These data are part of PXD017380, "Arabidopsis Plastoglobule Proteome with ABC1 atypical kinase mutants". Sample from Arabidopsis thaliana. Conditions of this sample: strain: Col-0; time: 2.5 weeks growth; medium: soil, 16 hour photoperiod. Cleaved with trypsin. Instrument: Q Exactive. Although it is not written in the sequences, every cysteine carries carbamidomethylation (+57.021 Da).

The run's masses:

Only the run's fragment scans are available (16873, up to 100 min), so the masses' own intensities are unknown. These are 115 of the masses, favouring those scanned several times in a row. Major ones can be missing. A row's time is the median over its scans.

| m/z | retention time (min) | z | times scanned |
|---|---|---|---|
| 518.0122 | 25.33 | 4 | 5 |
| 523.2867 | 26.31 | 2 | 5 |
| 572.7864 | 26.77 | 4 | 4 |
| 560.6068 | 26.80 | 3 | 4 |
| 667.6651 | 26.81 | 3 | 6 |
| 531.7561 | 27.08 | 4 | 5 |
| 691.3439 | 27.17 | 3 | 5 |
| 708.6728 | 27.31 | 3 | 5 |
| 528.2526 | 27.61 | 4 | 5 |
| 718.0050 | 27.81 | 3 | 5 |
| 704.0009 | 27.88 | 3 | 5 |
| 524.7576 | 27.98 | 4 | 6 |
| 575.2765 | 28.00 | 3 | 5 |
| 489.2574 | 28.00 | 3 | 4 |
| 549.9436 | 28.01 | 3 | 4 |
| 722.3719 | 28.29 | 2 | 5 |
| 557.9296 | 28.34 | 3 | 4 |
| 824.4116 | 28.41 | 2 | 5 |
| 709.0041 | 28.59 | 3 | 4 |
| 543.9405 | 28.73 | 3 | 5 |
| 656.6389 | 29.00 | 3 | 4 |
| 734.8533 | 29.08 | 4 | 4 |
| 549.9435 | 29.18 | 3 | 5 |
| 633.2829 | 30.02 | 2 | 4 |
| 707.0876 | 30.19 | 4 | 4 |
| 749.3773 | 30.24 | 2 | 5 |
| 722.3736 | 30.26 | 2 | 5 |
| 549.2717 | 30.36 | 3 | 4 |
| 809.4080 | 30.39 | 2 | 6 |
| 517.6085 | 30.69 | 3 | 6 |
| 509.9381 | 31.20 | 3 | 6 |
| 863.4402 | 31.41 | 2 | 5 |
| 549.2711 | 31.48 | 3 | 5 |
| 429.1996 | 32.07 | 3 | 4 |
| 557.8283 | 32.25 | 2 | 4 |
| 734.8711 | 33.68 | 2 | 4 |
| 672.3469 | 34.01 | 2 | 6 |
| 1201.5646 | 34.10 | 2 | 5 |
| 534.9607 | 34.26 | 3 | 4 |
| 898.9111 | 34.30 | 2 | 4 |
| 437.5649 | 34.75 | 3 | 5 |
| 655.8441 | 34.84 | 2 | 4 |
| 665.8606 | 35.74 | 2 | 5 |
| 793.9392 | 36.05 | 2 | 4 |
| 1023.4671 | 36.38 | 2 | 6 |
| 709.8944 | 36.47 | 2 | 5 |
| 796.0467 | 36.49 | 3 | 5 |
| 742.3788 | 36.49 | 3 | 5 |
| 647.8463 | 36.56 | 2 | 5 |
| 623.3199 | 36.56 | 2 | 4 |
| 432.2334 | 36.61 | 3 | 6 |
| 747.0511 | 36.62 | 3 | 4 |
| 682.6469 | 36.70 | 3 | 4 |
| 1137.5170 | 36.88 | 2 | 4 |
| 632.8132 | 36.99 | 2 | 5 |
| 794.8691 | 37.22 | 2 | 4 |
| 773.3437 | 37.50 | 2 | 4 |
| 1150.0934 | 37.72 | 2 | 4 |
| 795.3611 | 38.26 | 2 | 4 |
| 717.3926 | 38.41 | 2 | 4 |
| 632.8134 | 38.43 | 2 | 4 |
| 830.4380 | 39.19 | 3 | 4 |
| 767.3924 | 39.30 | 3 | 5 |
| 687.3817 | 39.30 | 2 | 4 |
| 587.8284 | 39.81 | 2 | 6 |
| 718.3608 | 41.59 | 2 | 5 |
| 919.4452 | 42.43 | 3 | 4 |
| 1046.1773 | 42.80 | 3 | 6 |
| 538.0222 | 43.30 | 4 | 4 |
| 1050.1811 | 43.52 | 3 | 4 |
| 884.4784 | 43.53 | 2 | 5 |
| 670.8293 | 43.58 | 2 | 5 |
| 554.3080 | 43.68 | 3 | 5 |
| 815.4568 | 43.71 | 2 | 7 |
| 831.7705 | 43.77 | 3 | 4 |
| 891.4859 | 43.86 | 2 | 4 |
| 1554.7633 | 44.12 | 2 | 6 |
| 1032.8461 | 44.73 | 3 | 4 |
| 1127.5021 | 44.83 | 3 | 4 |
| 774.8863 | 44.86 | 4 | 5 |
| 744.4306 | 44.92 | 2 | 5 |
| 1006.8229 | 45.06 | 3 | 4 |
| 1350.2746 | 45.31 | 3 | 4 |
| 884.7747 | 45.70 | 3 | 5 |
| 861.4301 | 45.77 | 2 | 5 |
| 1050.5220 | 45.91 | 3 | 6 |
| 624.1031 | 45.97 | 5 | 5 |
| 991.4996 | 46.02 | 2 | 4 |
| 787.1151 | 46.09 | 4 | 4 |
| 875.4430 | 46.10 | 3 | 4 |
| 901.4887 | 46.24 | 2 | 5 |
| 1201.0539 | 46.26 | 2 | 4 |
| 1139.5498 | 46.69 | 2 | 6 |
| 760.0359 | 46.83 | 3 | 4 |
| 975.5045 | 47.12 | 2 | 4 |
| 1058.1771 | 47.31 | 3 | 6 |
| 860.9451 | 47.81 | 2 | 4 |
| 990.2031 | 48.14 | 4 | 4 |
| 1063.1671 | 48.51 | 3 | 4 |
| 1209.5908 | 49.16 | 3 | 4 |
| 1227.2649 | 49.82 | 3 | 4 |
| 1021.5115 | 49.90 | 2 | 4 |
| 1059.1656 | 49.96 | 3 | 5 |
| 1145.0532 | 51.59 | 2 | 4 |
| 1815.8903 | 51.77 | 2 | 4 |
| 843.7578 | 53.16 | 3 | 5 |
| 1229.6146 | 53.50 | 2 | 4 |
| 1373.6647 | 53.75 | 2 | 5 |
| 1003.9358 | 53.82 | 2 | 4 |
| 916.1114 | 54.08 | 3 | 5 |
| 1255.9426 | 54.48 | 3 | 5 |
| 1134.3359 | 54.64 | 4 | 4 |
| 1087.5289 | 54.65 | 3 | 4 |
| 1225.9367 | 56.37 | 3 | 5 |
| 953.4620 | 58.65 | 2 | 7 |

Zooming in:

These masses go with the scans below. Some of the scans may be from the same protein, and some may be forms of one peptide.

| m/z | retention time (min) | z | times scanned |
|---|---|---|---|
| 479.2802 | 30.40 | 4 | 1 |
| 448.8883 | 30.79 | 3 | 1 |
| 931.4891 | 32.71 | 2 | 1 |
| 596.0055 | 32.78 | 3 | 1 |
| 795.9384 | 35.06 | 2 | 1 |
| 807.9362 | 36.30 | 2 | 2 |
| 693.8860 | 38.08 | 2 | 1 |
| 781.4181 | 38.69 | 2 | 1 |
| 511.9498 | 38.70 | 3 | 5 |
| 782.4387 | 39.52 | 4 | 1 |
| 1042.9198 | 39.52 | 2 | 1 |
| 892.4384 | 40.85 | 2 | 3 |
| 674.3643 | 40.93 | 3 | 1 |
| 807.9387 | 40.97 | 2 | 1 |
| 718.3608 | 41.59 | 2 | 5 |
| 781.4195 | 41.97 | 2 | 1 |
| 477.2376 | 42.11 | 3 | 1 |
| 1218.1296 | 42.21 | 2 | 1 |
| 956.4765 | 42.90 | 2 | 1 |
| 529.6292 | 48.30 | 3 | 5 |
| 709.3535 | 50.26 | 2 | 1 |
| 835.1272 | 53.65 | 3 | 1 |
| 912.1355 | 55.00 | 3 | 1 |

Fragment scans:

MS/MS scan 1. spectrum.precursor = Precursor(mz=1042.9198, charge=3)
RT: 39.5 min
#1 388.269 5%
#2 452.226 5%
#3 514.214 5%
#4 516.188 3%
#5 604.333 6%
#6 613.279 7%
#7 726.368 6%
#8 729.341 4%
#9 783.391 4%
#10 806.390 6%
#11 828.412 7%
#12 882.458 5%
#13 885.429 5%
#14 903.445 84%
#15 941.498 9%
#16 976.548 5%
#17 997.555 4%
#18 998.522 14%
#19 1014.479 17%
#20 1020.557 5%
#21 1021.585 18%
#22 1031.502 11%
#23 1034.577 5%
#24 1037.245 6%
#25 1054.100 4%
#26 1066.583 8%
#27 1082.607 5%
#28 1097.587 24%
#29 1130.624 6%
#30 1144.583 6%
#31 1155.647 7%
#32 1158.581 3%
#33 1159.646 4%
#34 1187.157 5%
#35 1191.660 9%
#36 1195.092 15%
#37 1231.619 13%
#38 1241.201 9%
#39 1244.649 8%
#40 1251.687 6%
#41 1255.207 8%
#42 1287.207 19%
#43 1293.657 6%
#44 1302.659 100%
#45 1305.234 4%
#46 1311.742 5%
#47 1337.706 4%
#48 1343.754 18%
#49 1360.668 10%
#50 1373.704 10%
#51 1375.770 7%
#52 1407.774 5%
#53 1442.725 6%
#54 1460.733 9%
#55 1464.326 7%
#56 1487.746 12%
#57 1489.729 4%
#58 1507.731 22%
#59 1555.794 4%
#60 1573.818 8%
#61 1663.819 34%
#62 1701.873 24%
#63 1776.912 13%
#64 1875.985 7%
Peak labels: 1287.21 [y(25)++]; 1343.75 [y(26)++]; 1021.59 [p-CH4SO+++]; 1191.66 [b(22)++]; 1241.20 [b(23)++]; 1255.21 [y(25)-CH4SO++]; 1066.58 [y(21)++]; 1464.33 [y(28)++]; 1130.62 [y(22)++]; 1251.69 [y(24)++]; 1037.25 [p-NH3+++]; 1187.16 [y(23)++]; 1082.61 [b(20)++]; 976.55 [y(28)+++]; 1407.77 [y(27)++]; 1020.56 [y(11)+]; 1034.58 [y(21)-CH4SO++]; 1311.74 [y(26)-CH4SO++]; 1054.10 [b(19)++]; 1305.23 [b(24)++]; 997.56 [b(18)++]; 1337.71 [y(14)+]
Putative IDs:
* AQLQLAEIKHARLAM(+15.99)VGFLGFAVQAAATGK (99%)
Source protein: Chlorophyll a-b binding protein CP29.2, chloroplastic (LHCB4.2, Q9XF88)

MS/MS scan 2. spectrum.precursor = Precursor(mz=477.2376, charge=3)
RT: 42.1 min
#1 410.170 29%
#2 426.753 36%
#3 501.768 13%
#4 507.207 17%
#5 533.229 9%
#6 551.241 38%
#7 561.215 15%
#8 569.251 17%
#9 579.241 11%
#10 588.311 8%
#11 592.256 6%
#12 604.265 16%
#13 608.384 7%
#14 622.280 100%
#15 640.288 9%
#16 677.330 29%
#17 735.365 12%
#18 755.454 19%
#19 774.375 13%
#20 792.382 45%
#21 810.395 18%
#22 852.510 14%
Peak labels: 622.28 [y(6)-H2O+]; 792.38 [y(8)-H2O+]; 551.24 [y(5)-H2O+]; 410.17 [b(3)+]; 677.33 [b(6)+]; 810.40 [y(8)+]; 569.25 [y(5)+]; 501.77 [y(10)-H2O++]; 735.37 [y(7)-H2O+]; 640.29 [y(6)+]
Putative IDs:
* FFDPLGLASDPVK with an aluminium ion in place of three protons (+23.958 Da); the site is not settled (40%)
Source protein: Chlorophyll a-b binding protein CP29.2, chloroplastic (LHCB4.2, Q9XF88), if the peptide is right

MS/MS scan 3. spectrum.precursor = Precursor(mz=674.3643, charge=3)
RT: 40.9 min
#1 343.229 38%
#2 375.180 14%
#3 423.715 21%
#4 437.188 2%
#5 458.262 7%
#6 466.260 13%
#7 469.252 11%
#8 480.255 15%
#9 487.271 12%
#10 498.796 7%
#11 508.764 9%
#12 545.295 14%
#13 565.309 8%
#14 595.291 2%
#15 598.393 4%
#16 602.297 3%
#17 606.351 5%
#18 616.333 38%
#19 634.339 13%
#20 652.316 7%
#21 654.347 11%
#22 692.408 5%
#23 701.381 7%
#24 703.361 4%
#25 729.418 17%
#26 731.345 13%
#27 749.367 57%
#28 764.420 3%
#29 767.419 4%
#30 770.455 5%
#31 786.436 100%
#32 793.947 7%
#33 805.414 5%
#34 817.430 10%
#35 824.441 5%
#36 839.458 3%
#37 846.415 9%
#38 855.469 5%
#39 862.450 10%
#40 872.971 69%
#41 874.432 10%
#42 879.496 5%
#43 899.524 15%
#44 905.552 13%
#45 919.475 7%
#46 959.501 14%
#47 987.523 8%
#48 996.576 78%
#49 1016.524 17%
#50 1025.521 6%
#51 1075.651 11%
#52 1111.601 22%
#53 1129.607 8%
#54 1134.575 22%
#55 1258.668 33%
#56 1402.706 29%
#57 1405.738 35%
Peak labels: 786.44 [y(8)+]; 996.58 [y(10)+]; 872.97 [y(17)++]; 616.33 [y(6)+]; 343.23 [y(3)+]; 1405.74 [b(13)+]; 1258.67 [y(12)+]; 1111.60 [y(11)+]; 729.42 [y(7)+]; 899.52 [y(9)+]; 545.30 [y(5)+]; 634.34 [internal PGGKFF]; 487.27 [internal PGGKF]; 458.26 [y(4)+]; 498.80 [y(10)++]; 1025.52 [b(9)+]; 824.44 [y(16)++]; 767.42 [y(14)++]
Putative IDs:
* LYPGGKFFDPLGLASDPVK (99%)
Source protein: Chlorophyll a-b binding protein CP29.2, chloroplastic (LHCB4.2, Q9XF88)

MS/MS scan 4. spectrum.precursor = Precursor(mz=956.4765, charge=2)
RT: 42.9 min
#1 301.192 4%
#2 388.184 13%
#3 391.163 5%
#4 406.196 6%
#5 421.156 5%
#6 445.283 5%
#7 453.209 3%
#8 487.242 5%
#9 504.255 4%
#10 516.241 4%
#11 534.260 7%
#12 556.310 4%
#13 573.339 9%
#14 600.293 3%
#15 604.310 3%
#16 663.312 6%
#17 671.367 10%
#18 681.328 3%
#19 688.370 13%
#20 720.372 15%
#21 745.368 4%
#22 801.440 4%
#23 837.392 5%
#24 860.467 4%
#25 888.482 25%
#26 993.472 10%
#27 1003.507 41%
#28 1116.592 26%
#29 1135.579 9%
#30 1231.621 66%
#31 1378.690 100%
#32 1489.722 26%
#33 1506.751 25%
Peak labels: 1378.69 [y(12)+]; 1231.62 [y(11)+]; 1003.51 [y(9)+]; 1489.72 [y(13)-NH3+]; 1116.59 [y(10)+]; 1506.75 [y(13)+]; 888.48 [y(8)+]; 688.37 [y(6)+]; 388.18 [b(3)-H2O+]; 573.34 [y(5)+]; 534.26 [b(4)+]; 406.20 [b(3)+]; 663.31 [b(5)-H2O+]; 391.16 [internal QFD]; 445.28 [y(4)+]; 556.31 [y(5)-NH3+]; 516.24 [b(4)-H2O+]; 745.37 [y(13)-NH3++]; 801.44 [y(7)+]; 681.33 [b(5)+]
Putative IDs:
* EYLQFDLDSLDQNLAK (50%)
* EYLQFDIDSLDQNLAK (50%)
Source protein: Chlorophyll a-b binding protein CP29.2, chloroplastic (LHCB4.2, Q9XF88) (or a close relative)

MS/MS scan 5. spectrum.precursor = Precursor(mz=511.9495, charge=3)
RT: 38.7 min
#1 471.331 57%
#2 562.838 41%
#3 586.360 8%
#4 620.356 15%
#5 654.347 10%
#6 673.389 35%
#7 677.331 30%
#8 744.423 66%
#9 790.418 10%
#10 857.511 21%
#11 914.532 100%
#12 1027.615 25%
Peak labels: 914.53 [y(9)+]; 744.42 [y(7)+]; 471.33 [y(4)+]; 562.84 [y(11)++]; 673.39 [y(6)+]; 677.33 [b(6)+]; 1027.62 [y(10)+]; 857.51 [y(8)+]; 620.36 [y(12)++]; 790.42 [b(7)+]; 586.36 [y(5)+]
Putative IDs:
* FFDPLGLASDPVKK (99%)
Source protein: Chlorophyll a-b binding protein CP29.2, chloroplastic (LHCB4.2, Q9XF88)

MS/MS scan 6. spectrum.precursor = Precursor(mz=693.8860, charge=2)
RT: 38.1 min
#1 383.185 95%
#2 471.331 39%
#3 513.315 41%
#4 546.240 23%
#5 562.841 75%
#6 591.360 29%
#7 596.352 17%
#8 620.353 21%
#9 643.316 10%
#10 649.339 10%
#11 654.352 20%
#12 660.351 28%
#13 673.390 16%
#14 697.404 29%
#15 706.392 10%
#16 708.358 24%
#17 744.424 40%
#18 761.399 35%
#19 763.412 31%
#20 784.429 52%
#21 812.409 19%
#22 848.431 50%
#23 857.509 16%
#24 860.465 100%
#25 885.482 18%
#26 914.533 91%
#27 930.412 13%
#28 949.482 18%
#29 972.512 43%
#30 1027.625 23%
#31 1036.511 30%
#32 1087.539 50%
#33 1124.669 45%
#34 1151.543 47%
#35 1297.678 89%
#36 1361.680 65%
Relative to scan 5, this peptide measures about 147.07 Da lighter. Shared peaks include scan 5's y(4)+, y(6)+, y(7)+, y(8)+, y(9)+, y(10)+, y(11)++ and y(12)++.
Peak labels: 914.53 [y(9)+]; 562.84 [y(11)++]; 1124.67 [y(11)+]; 744.42 [y(7)+]; 471.33 [y(4)+]; 1027.63 [y(10)+]; 620.35 [y(12)++]; 857.51 [y(8)+]; 673.39 [y(6)+]
Putative IDs:
* FDPLGLASDPVKK (99%)
Source protein: Chlorophyll a-b binding protein CP29.2, chloroplastic (LHCB4.2, Q9XF88)

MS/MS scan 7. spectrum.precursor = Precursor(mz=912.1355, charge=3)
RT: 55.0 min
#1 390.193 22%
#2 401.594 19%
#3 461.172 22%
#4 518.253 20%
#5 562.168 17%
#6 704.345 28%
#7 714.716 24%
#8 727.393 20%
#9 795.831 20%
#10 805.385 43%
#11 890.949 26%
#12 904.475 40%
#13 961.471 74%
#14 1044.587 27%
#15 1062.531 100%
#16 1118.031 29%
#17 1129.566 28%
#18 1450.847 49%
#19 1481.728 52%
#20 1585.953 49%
Peak labels: 1062.53 [y(10)+]; 961.47 [y(9)+]; 805.39 [y(7)+]; 704.35 [y(6)+]; 390.19 [y(4)+]; 518.25 [b(4)+]
Putative IDs:
* WAM(+15.99)LATLGAITVEWLTGVTWQDAGK (90%)
Source protein: Chlorophyll a-b binding protein CP29.2, chloroplastic (LHCB4.2, Q9XF88)

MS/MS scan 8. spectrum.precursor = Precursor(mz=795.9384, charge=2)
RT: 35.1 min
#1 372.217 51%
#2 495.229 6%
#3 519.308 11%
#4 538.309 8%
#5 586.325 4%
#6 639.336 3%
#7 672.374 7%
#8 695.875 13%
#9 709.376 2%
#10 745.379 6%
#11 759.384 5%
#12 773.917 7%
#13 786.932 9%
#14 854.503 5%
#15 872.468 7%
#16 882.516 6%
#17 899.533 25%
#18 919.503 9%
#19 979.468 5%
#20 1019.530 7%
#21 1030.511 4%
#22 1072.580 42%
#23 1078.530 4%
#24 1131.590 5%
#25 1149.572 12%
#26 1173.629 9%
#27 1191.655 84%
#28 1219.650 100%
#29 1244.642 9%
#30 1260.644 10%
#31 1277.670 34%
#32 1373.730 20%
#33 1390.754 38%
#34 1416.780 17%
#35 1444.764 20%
Peak labels: 1219.65 [b(10)+]; 1191.66 [a(10)+]; 1072.58 [b(9)+]; 1390.75 [y(12)+]; 1277.67 [y(11)+]; 1444.76 [b(13)+]; 1373.73 [b(12)+]; 695.88 [y(12)++]; 1260.64 [y(11)-NH3+]; 786.93 [p-H2O++]; 1173.63 [y(10)-NH3+]; 919.50 [y(8)+]; 538.31 [y(9)++]; 672.37 [b(6)+]; 882.52 [b(8)+]; 639.34 [y(11)++]; 709.38 [y(6)+]
Putative IDs:
* TVISDRPLW(+3.99)FPGAK (90%)
Source protein: Chlorophyll a-b binding protein CP29.2, chloroplastic (LHCB4.2, Q9XF88)

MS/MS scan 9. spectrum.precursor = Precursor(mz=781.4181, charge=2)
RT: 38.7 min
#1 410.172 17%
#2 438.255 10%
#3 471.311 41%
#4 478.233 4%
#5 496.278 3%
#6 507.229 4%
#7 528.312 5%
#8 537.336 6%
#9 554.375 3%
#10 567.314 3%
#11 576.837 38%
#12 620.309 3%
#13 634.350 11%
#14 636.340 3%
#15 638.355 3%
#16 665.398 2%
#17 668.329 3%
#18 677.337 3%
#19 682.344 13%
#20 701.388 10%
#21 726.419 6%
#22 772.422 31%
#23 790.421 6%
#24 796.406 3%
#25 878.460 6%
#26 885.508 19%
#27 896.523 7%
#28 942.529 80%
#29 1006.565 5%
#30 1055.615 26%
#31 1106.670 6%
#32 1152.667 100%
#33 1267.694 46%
Against scan 5, this peptide measures about 27.99 Da heavier. Recurring here: scan 5's b(6)+ and b(7)+. Moved by the same mass: that scan's y(6)+ to 701.39, y(7)+ to 772.42, y(8)+ to 885.51, y(9)+ to 942.53, y(10)+ to 1055.62.
Peak labels: 1152.67 [y(11)+]; 942.53 [y(9)+]; 1267.69 [y(12)+]; 576.84 [y(11)++]; 772.42 [y(7)+]; 1055.62 [y(10)+]; 885.51 [y(8)+]; 410.17 [b(3)+]; 634.35 [y(12)++]; 701.39 [y(6)+]; 790.42 [b(7)+]; 528.31 [y(10)++]; 507.23 [b(4)+]; 677.34 [b(6)+]; 567.31 [internal PLGLAS(+27.99)]; 620.31 [b(5)+]
Putative IDs:
* FFDPLGLAS(+27.99)DPVKK (50%)
* FFDPLGLASDPVK(+27.99)K (35%)
Source protein: Chlorophyll a-b binding protein CP29.2, chloroplastic (LHCB4.2, Q9XF88)

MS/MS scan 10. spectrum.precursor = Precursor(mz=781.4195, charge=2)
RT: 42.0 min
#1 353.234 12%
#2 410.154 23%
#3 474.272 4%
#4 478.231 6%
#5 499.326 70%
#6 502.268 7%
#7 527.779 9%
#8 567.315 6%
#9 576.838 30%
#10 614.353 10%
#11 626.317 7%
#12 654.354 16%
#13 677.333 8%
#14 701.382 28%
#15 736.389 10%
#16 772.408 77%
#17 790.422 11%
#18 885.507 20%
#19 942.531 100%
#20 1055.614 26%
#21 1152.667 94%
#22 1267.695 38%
Compared with scan 5, this peptide measures about 28.00 Da heavier. The peaks in common include scan 5's b(6)+ and b(7)+. Shifted by that mass: scan 5's y(4)+ to 499.33, y(5)+ to 614.35, y(6)+ to 701.38, y(8)+ to 885.51, y(9)+ to 942.53.
Peak labels: 942.53 [y(9)+]; 1152.67 [y(11)+]; 499.33 [y(4)+]; 1267.70 [y(12)+]; 576.84 [y(11)++]; 701.38 [y(6)+]; 1055.61 [y(10)+]; 885.51 [y(8)+]; 790.42 [b(7)+]; 614.35 [y(5)+]; 677.33 [b(6)+]
Putative IDs:
* FFDPLGLASDPVK(+27.99)K (85%)
Source protein: Chlorophyll a-b binding protein CP29.2, chloroplastic (LHCB4.2, Q9XF88)

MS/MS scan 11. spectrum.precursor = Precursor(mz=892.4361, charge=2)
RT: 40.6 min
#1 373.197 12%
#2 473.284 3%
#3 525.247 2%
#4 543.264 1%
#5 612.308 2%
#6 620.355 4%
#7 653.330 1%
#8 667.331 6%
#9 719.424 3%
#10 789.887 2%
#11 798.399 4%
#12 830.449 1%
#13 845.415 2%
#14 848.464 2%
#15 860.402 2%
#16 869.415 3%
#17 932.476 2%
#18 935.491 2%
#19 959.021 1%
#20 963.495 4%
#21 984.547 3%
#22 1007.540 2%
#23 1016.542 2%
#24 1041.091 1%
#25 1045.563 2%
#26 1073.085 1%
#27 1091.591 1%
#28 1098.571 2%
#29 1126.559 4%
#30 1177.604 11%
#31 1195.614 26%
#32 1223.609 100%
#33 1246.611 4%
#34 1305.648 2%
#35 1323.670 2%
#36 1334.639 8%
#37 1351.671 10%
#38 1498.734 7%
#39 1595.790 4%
Peak labels: 1223.61 [y(10)+]; 1351.67 [y(11)+]; 1334.64 [y(11)-NH3+]; 1498.73 [y(12)+]; 667.33 [y(11)-H2O++]; 963.50 [y(8)+]; 1595.79 [y(13)+]; 620.36 [y(5)+]; 1126.56 [y(9)+]; 798.40 [y(13)++]; 719.42 [y(6)+]; 473.28 [y(4)+]; 848.46 [y(7)+]; 789.89 [y(13)-NH3++]; 612.31 [y(10)++]; 543.26 [b(5)-H2O+]; 830.45 [y(7)-H2O+]
Putative IDs:
* STPFQPYS(+27.99)EVFGIQR (45%)
* STPFQPYS(+27.99)EVFGLQR (45%)
Source protein: Chlorophyll a-b binding protein CP29.2, chloroplastic (LHCB4.2, Q9XF88) (or a close relative)

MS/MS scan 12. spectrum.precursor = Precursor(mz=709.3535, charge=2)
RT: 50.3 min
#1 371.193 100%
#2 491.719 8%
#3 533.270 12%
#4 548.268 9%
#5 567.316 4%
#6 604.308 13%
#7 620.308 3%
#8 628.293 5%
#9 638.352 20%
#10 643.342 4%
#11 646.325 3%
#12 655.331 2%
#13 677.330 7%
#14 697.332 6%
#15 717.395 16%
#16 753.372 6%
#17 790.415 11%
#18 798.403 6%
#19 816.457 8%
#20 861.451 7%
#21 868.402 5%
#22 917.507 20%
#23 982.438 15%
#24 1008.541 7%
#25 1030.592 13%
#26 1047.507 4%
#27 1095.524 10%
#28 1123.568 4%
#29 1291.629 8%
Peak labels: 371.19 [y(7)++]; 790.42 [b(7)+]; 1008.54 [y(10)+]; 677.33 [b(6)+]; 861.45 [b(8)+]; 798.40 [y(8)+]; 628.29 [y(6)+]; 1123.57 [y(11)+]; 620.31 [b(5)+]
Putative IDs:
* FFDPLGLASD(-18.01)PEK (60%)
* FFDPLGLAS(-18.01)DPEK (20%)
* FFDPLGLASDPE(-18.01)K (10%)
Source protein: a variant or close relative of Chlorophyll a-b binding protein CP29.2, chloroplastic (LHCB4.2, Q9XF88)

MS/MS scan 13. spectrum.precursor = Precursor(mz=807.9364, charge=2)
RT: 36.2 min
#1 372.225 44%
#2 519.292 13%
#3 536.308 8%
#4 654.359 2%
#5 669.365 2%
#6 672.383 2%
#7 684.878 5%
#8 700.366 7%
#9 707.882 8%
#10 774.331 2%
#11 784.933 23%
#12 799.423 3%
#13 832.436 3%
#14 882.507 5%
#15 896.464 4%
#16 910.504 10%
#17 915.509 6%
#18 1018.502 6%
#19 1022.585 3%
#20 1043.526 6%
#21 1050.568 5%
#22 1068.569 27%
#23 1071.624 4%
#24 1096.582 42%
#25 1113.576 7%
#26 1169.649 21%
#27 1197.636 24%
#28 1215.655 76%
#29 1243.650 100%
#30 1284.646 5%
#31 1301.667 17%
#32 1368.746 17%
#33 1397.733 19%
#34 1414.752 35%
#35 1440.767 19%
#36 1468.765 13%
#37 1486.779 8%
Against scan 8, this peptide measures about 24.00 Da heavier. Moved by the same mass: scan 8's b(9)+ to 1096.58, b(10)+ to 1243.65, b(12)+ to 1397.73, b(13)+ to 1468.77, y(11)+ to 1301.67.
Peak labels: 1243.65 [b(10)+]; 1215.66 [a(10)+]; 372.23 [y(4)+]; 1096.58 [b(9)+]; 1414.75 [y(12)+]; 1397.73 [b(12)+]; 1440.77 [a(13)+]; 1301.67 [y(11)+]; 1468.77 [b(13)+]; 519.29 [y(5)+]; 910.50 [b(8)+]; 536.31 [y(9)++]; 707.88 [y(12)++]; 700.37 [b(6)+]; 915.51 [y(8)+]; 1284.65 [y(11)-NH3+]; 882.51 [a(8)+]; 1071.62 [y(9)+]; 799.42 [p-NH3++]
Putative IDs:
* TVIS(+27.99)DRPLWFPGAK (90%)
Source protein: Chlorophyll a-b binding protein CP29.2, chloroplastic (LHCB4.2, Q9XF88)

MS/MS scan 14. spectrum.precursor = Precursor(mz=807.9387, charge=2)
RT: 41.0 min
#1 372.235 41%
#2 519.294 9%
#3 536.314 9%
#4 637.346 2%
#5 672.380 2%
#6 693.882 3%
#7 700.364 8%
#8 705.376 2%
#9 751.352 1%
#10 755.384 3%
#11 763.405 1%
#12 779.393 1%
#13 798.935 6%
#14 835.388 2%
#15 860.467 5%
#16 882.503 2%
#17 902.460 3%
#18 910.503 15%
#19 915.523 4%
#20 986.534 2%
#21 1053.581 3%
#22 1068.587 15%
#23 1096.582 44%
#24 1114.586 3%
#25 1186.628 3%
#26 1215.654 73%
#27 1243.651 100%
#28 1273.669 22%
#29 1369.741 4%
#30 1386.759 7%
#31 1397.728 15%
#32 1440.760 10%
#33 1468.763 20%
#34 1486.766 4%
Same precursor as scan 13, but 5 min later. A modification may sit on another residue here, which would move the fragments between the two sites. Shared peaks include scan 13's b(6)+, b(8)+, b(9)+, b(10)+, b(12)+, b(13)+, y(5)+ and y(9)++.
Peak labels: 1243.65 [b(10)+]; 1215.65 [a(10)+]; 1096.58 [b(9)+]; 1273.67 [y(11)+]; 1468.76 [b(13)+]; 1068.59 [a(9)+]; 1397.73 [b(12)+]; 910.50 [b(8)+]; 1440.76 [a(13)+]; 536.31 [y(9)++]; 519.29 [y(5)+]; 700.36 [b(6)+]; 1386.76 [y(12)+]; 798.94 [p-H2O++]; 1369.74 [y(12)-NH3+]; 693.88 [y(12)++]; 637.35 [y(11)++]; 882.50 [a(8)+]; 705.38 [y(6)+]
Putative IDs:
* (+27.99)-TVISDRPLWFPGAK (70%)
* T(+27.99)VISDRPLWFPGAK (20%)
Source protein: Chlorophyll a-b binding protein CP29.2, chloroplastic (LHCB4.2, Q9XF88)

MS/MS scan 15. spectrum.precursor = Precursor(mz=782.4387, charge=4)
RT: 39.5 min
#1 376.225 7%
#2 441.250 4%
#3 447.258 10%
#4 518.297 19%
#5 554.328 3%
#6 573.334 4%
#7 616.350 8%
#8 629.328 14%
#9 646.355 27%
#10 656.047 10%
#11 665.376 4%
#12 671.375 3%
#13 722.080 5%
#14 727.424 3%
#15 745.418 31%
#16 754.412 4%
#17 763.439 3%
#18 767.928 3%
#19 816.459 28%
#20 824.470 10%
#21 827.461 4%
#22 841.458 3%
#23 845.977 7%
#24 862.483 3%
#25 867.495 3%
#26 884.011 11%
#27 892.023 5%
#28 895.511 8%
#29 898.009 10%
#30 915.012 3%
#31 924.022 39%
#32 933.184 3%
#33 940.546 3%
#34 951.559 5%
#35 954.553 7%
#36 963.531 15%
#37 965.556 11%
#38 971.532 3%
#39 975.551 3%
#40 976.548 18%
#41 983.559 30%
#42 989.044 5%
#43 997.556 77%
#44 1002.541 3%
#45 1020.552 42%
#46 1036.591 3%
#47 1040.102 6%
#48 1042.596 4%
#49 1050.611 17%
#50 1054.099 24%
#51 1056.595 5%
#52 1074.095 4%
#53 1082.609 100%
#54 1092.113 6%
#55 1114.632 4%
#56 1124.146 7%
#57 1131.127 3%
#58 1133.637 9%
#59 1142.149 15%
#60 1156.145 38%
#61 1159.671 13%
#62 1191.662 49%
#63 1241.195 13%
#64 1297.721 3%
Same neutral mass as scan 1, in a different charge state and at about the same time. Recurring here: that scan's b(18)++, b(19)++, b(20)++, b(22)++, b(23)++, y(11)+ and y(28)+++.
Peak labels: 1082.61 [b(20)++]; 997.56 [b(18)++]; 1191.66 [b(22)++]; 1020.55 [y(11)+]; 924.02 [b(17)++]; 1156.15 [b(21)++]; 745.42 [y(8)+]; 816.46 [y(9)+]; 646.36 [y(7)+]; 1054.10 [b(19)++]; 518.30 [y(6)+]; 976.55 [y(28)+++]; 963.53 [y(10)+]; 629.33 [y(7)-NH3+]; 1241.20 [b(23)++]; 447.26 [y(5)+]; 1133.64 [y(12)+]; 616.35 [b(17)+++]; 895.51 [b(16)++]; 845.98 [b(15)++]; 376.23 [y(4)+]; 722.08 [b(20)+++]; 989.04 [b(18)-NH3++]; 665.38 [b(18)+++]; 441.25 [b(4)+]; 1074.10 [b(20)-NH3++]; 754.41 [b(7)+]; 1114.63 [b(10)-H2O+]; 915.01 [b(17)-H2O++]; 867.50 [b(8)+]; 1002.54 [y(11)-H2O+]; 554.33 [b(5)+]
Putative IDs:
* AQLQLAEIKHARLAM(+15.99)VGFLGFAVQAAATGK (99%)
Source protein: Chlorophyll a-b binding protein CP29.2, chloroplastic (LHCB4.2, Q9XF88)

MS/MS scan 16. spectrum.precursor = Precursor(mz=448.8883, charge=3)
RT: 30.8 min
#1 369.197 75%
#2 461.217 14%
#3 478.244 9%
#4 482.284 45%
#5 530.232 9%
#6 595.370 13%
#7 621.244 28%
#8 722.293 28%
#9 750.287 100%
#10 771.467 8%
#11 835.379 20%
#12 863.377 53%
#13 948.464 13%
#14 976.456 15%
Peak labels: 750.29 [b(5)+]; 369.20 [y(3)+]; 863.38 [b(6)+]; 482.28 [y(4)+]; 722.29 [a(5)+]; 621.24 [b(4)+]; 835.38 [a(6)+]; 976.46 [b(7)+]; 461.22 [b(3)+]; 595.37 [y(5)+]; 948.46 [a(7)+]
Putative IDs:
* (+27.99)-FRECELIHGR (85%)
Source protein: Chlorophyll a-b binding protein CP29.2, chloroplastic (LHCB4.2, Q9XF88) (or a close relative)

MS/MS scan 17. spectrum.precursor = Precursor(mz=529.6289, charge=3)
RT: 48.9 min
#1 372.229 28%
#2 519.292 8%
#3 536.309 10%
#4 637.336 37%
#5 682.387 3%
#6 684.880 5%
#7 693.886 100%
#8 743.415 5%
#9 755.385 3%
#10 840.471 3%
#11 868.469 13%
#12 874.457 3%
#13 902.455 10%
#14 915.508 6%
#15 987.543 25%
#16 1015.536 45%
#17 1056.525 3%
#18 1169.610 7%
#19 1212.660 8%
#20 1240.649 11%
Compared with scan 8, this peptide measures about 4.00 Da lighter. Shifted by that mass, divided by the ion's charge: that scan's y(8)+ to 915.51, y(9)++ to 536.31, y(11)++ to 637.34, y(12)++ to 693.89.
Peak labels: 693.89 [y(12)++]; 637.34 [y(11)++]; 372.23 [y(4)+]; 536.31 [y(9)++]; 519.29 [y(5)+]; 1169.61 [y(10)-NH3+]; 915.51 [y(8)+]; 684.88 [y(12)-H2O++]; 743.42 [y(13)++]
Putative IDs:
* TVISDRPLWFPGAK (99%)
Source protein: Chlorophyll a-b binding protein CP29.2, chloroplastic (LHCB4.2, Q9XF88)

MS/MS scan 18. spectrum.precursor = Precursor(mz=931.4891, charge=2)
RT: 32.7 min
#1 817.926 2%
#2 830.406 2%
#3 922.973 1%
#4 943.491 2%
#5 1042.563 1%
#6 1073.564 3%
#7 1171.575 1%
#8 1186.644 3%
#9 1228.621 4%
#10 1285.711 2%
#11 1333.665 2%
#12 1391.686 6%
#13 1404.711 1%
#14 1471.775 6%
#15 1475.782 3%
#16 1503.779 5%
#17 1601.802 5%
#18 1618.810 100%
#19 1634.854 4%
Peak labels: 1618.81 [b(15)+]; 1471.78 [y(14)+]; 1503.78 [b(14)+]; 1634.85 [y(15)+]; 1073.56 [y(10)+]; 1475.78 [a(14)+]; 1186.64 [y(11)+]; 817.93 [y(15)++]; 1285.71 [y(12)+]; 1333.67 [b(12)+]; 922.97 [p-NH3++]; 1404.71 [b(13)+]
Putative IDs:
* NLYGEVIGTRTEAVDPK (99%)
Source protein: Chlorophyll a-b binding protein CP29.2, chloroplastic (LHCB4.2, Q9XF88)

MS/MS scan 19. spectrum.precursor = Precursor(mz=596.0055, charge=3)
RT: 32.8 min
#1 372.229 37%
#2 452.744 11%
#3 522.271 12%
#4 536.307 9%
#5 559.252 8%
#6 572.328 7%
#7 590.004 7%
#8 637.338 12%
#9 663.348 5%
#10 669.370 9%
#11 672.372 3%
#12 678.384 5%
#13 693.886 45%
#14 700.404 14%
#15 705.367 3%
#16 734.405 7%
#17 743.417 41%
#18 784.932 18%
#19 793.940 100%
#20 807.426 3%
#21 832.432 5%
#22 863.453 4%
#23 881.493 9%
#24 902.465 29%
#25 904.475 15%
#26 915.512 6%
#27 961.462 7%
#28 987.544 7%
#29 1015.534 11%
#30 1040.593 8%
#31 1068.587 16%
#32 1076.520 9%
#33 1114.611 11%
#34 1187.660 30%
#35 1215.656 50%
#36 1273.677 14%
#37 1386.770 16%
Against scan 17, this peptide measures about 199.13 Da heavier. The peaks in common include scan 17's y(4)+, y(8)+, y(9)++, y(11)++, y(12)++ and y(13)++.
Peak labels: 793.94 [y(14)++]; 693.89 [y(12)++]; 743.42 [y(13)++]; 372.23 [y(4)+]; 784.93 [b(14)++]; 1386.77 [y(12)+]; 1273.68 [y(11)+]; 637.34 [y(11)++]; 536.31 [y(9)++]; 590.00 [p-H2O+++]; 734.41 [y(13)-H2O++]; 572.33 [y(15)+++]; 915.51 [y(8)+]; 705.37 [y(6)+]
Putative IDs:
* AKTVISDRPLWFPGAK (99%)
Source protein: Chlorophyll a-b binding protein CP29.2, chloroplastic (LHCB4.2, Q9XF88)

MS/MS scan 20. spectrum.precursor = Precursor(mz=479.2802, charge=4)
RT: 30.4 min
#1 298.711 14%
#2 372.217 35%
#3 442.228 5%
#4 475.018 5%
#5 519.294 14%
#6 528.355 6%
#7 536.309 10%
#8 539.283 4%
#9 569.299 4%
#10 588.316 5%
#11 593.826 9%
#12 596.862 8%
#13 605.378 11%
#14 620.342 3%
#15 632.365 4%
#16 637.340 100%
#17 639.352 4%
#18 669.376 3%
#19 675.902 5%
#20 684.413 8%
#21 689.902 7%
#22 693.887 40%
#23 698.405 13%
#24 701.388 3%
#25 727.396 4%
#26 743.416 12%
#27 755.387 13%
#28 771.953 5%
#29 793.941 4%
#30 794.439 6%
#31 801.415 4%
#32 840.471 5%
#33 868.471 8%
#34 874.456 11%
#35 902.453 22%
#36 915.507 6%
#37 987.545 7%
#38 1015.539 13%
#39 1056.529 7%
Relative to scan 19, this peptide measures about 128.10 Da heavier. Shared peaks include scan 19's y(8)+, y(9)++, y(11)++, y(12)++, y(13)++ and y(14)++.
Peak labels: 637.34 [y(11)++]; 693.89 [y(12)++]; 372.22 [y(4)+]; 519.29 [y(5)+]; 698.41 [b(12)++]; 743.42 [y(13)++]; 605.38 [b(11)++]; 536.31 [y(9)++]; 593.83 [y(10)++]; 596.86 [b(11)-NH3++]; 689.90 [b(12)-NH3++]; 794.44 [y(14)++ 13C]; 528.36 [b(5)+]; 915.51 [y(8)+]; 771.95 [b(13)++]; 475.02 [p-NH3++++]; 840.47 [b(15)-NH3++]; 793.94 [y(14)++]; 801.42 [y(7)-NH3+]
Putative IDs:
* KAKTVISDRPLWFPGAK (99%)
Source protein: Chlorophyll a-b binding protein CP29.2, chloroplastic (LHCB4.2, Q9XF88)

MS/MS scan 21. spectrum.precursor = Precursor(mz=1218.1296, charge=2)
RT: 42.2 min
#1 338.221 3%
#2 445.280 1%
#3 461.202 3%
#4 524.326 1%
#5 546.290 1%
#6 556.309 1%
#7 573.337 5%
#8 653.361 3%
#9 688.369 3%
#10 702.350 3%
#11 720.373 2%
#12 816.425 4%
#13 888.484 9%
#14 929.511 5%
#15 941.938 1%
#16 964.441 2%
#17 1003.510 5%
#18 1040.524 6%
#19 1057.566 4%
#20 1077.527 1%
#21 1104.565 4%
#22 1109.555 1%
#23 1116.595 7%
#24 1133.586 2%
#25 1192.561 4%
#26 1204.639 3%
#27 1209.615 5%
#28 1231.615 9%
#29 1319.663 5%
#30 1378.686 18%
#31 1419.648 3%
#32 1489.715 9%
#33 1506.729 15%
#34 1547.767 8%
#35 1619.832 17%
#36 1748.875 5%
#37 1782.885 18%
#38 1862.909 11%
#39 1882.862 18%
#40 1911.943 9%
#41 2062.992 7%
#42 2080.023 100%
Peak labels: 2080.02 [y(18)+]; 1782.89 [y(15)+]; 1378.69 [y(12)+]; 1619.83 [y(14)+]; 1506.73 [y(13)+]; 1862.91 [b(17)+]; 1911.94 [y(16)+]; 1231.62 [y(11)+]; 888.48 [y(8)+]; 1489.72 [y(13)-NH3+]; 1547.77 [b(14)+]; 2062.99 [y(18)-NH3+]; 1116.60 [y(10)+]; 1040.52 [y(18)++]; 1003.51 [y(9)+]; 573.34 [y(5)+]; 1209.62 [p-NH3++]; 929.51 [b(9)+]; 1319.66 [b(12)+]; 1057.57 [b(10)+]; 1104.57 [y(19)++]; 816.43 [b(8)+]; 653.36 [b(7)+]; 1204.64 [b(11)+]; 338.22 [b(4)-H2O+]; 461.20 [internal PAEY]; 688.37 [y(6)+]; 702.35 [internal PAEYLQ]; 1109.56 [b(20)++]; 445.28 [y(4)+]; 524.33 [b(6)+]; 556.31 [y(5)-NH3+]
Putative IDs:
* GLGKPAEYLQFDLDSLDQNLAK (50%)
* GLGKPAEYLQFDIDSLDQNLAK (50%)
Source protein: Chlorophyll a-b binding protein CP29.2, chloroplastic (LHCB4.2, Q9XF88) (or a close relative)

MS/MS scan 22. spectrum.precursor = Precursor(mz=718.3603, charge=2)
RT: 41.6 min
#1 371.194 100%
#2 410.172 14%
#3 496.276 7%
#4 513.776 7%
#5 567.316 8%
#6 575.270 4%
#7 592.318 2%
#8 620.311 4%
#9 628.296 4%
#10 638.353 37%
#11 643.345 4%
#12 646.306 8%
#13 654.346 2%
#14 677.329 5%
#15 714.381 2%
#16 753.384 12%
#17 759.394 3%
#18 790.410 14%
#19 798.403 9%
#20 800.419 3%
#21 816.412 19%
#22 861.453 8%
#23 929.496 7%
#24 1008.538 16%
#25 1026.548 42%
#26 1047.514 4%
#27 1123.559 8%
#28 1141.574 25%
Peak labels: 371.19 [y(7)-H2O++]; 1026.55 [y(10)+]; 1141.57 [y(11)+]; 816.41 [y(8)+]; 1008.54 [y(10)-H2O+]; 410.17 [b(3)+]; 790.41 [b(7)+]; 798.40 [y(8)-H2O+]; 646.31 [y(6)+]; 861.45 [b(8)+]; 1123.56 [y(11)-H2O+]; 513.78 [y(10)++]; 929.50 [y(9)+]; 677.33 [b(6)+]; 575.27 [y(5)+]; 620.31 [b(5)+]; 628.30 [y(6)-H2O+]; 759.39 [y(7)+]; 592.32 [a(5)+]
Putative IDs:
* FFDPLGLASDPEK (99%)
Source protein: a variant or close relative of Chlorophyll a-b binding protein CP29.2, chloroplastic (LHCB4.2, Q9XF88)

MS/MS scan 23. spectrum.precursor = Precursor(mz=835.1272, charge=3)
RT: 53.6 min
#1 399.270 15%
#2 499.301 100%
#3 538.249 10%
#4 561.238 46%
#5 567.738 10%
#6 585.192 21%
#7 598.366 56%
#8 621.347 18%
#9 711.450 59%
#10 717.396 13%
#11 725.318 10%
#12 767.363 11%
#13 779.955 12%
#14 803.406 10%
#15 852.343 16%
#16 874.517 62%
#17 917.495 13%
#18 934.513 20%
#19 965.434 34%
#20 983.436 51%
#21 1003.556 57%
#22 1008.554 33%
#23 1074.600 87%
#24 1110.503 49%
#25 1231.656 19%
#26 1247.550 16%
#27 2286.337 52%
Peak labels: 499.30 [y(4)+]; 1074.60 [y(9)+]; 874.52 [y(7)+]; 711.45 [y(6)+]; 1003.56 [y(8)+]; 598.37 [y(5)+]; 934.51 [b(8)+]; 1231.66 [b(11)+]; 621.35 [b(5)+]; 917.50 [b(8)-NH3+]; 717.40 [b(6)-NH3+]
Putative IDs:
* FFINVLAEPAEVVAEYLVPNIR (90%)
Source protein: Chlorophyll(ide) b reductase NOL, chloroplastic (NOL, Q8LEU3)

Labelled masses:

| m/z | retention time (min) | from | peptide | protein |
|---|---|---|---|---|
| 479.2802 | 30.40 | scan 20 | KAKTVISDRPLWFPGAK | LHCB4.2 |
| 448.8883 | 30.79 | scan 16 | (+27.99)-FRECELIHGR | LHCB4.2 (or a close relative) |
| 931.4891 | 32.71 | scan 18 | NLYGEVIGTRTEAVDPK | LHCB4.2 |
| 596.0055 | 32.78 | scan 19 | AKTVISDRPLWFPGAK | LHCB4.2 |
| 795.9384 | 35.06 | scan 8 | TVISDRPLW(+3.99)FPGAK | LHCB4.2 |
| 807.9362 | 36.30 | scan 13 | TVIS(+27.99)DRPLWFPGAK | LHCB4.2 |
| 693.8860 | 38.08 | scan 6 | FDPLGLASDPVKK | LHCB4.2 |
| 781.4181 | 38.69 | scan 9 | FFDPLGLAS(+27.99)DPVKK (site uncertain) | LHCB4.2 |
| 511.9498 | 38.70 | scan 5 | FFDPLGLASDPVKK | LHCB4.2 |
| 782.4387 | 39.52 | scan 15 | AQLQLAEIKHARLAM(+15.99)VGFLGFAVQAAATGK | LHCB4.2 |
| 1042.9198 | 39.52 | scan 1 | AQLQLAEIKHARLAM(+15.99)VGFLGFAVQAAATGK | LHCB4.2 |
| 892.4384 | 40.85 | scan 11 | STPFQPYS(+27.99)EVFGIQR (I or L uncertain) | LHCB4.2 (or a close relative) |
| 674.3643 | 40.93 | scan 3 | LYPGGKFFDPLGLASDPVK | LHCB4.2 |
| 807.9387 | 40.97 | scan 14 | (+27.99)-TVISDRPLWFPGAK (site uncertain) | LHCB4.2 |
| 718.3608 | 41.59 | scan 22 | FFDPLGLASDPEK | a variant or close relative of LHCB4.2 |
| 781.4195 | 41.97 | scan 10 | FFDPLGLASDPVK(+27.99)K | LHCB4.2 |
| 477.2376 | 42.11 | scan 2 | FFDPLGLASDPVK with an aluminium ion in place of three protons (+23.958 Da) (unlocalised) (only a guess) | LHCB4.2, if the peptide is right |
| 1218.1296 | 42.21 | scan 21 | GLGKPAEYLQFDLDSLDQNLAK (I or L uncertain) | LHCB4.2 (or a close relative) |
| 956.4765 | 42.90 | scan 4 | EYLQFDLDSLDQNLAK (I or L uncertain) | LHCB4.2 (or a close relative) |
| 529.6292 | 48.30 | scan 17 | TVISDRPLWFPGAK | LHCB4.2 |
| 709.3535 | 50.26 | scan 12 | FFDPLGLASD(-18.01)PEK (site uncertain) | a variant or close relative of LHCB4.2 |
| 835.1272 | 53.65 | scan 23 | FFINVLAEPAEVVAEYLVPNIR | NOL |
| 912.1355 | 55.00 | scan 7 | WAM(+15.99)LATLGAITVEWLTGVTWQDAGK | LHCB4.2 |

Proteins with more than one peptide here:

- Scans 1, 3, 4, 5, 6, 7, 8, 9, 10, 11, 12, 13, 14, 15, 16, 17, 18, 19, 20, 21 and 22: 14 peptides of Chlorophyll a-b binding protein CP29.2, chloroplastic (LHCB4.2, Q9XF88) or of its close relatives. Scan 2 may belong here too.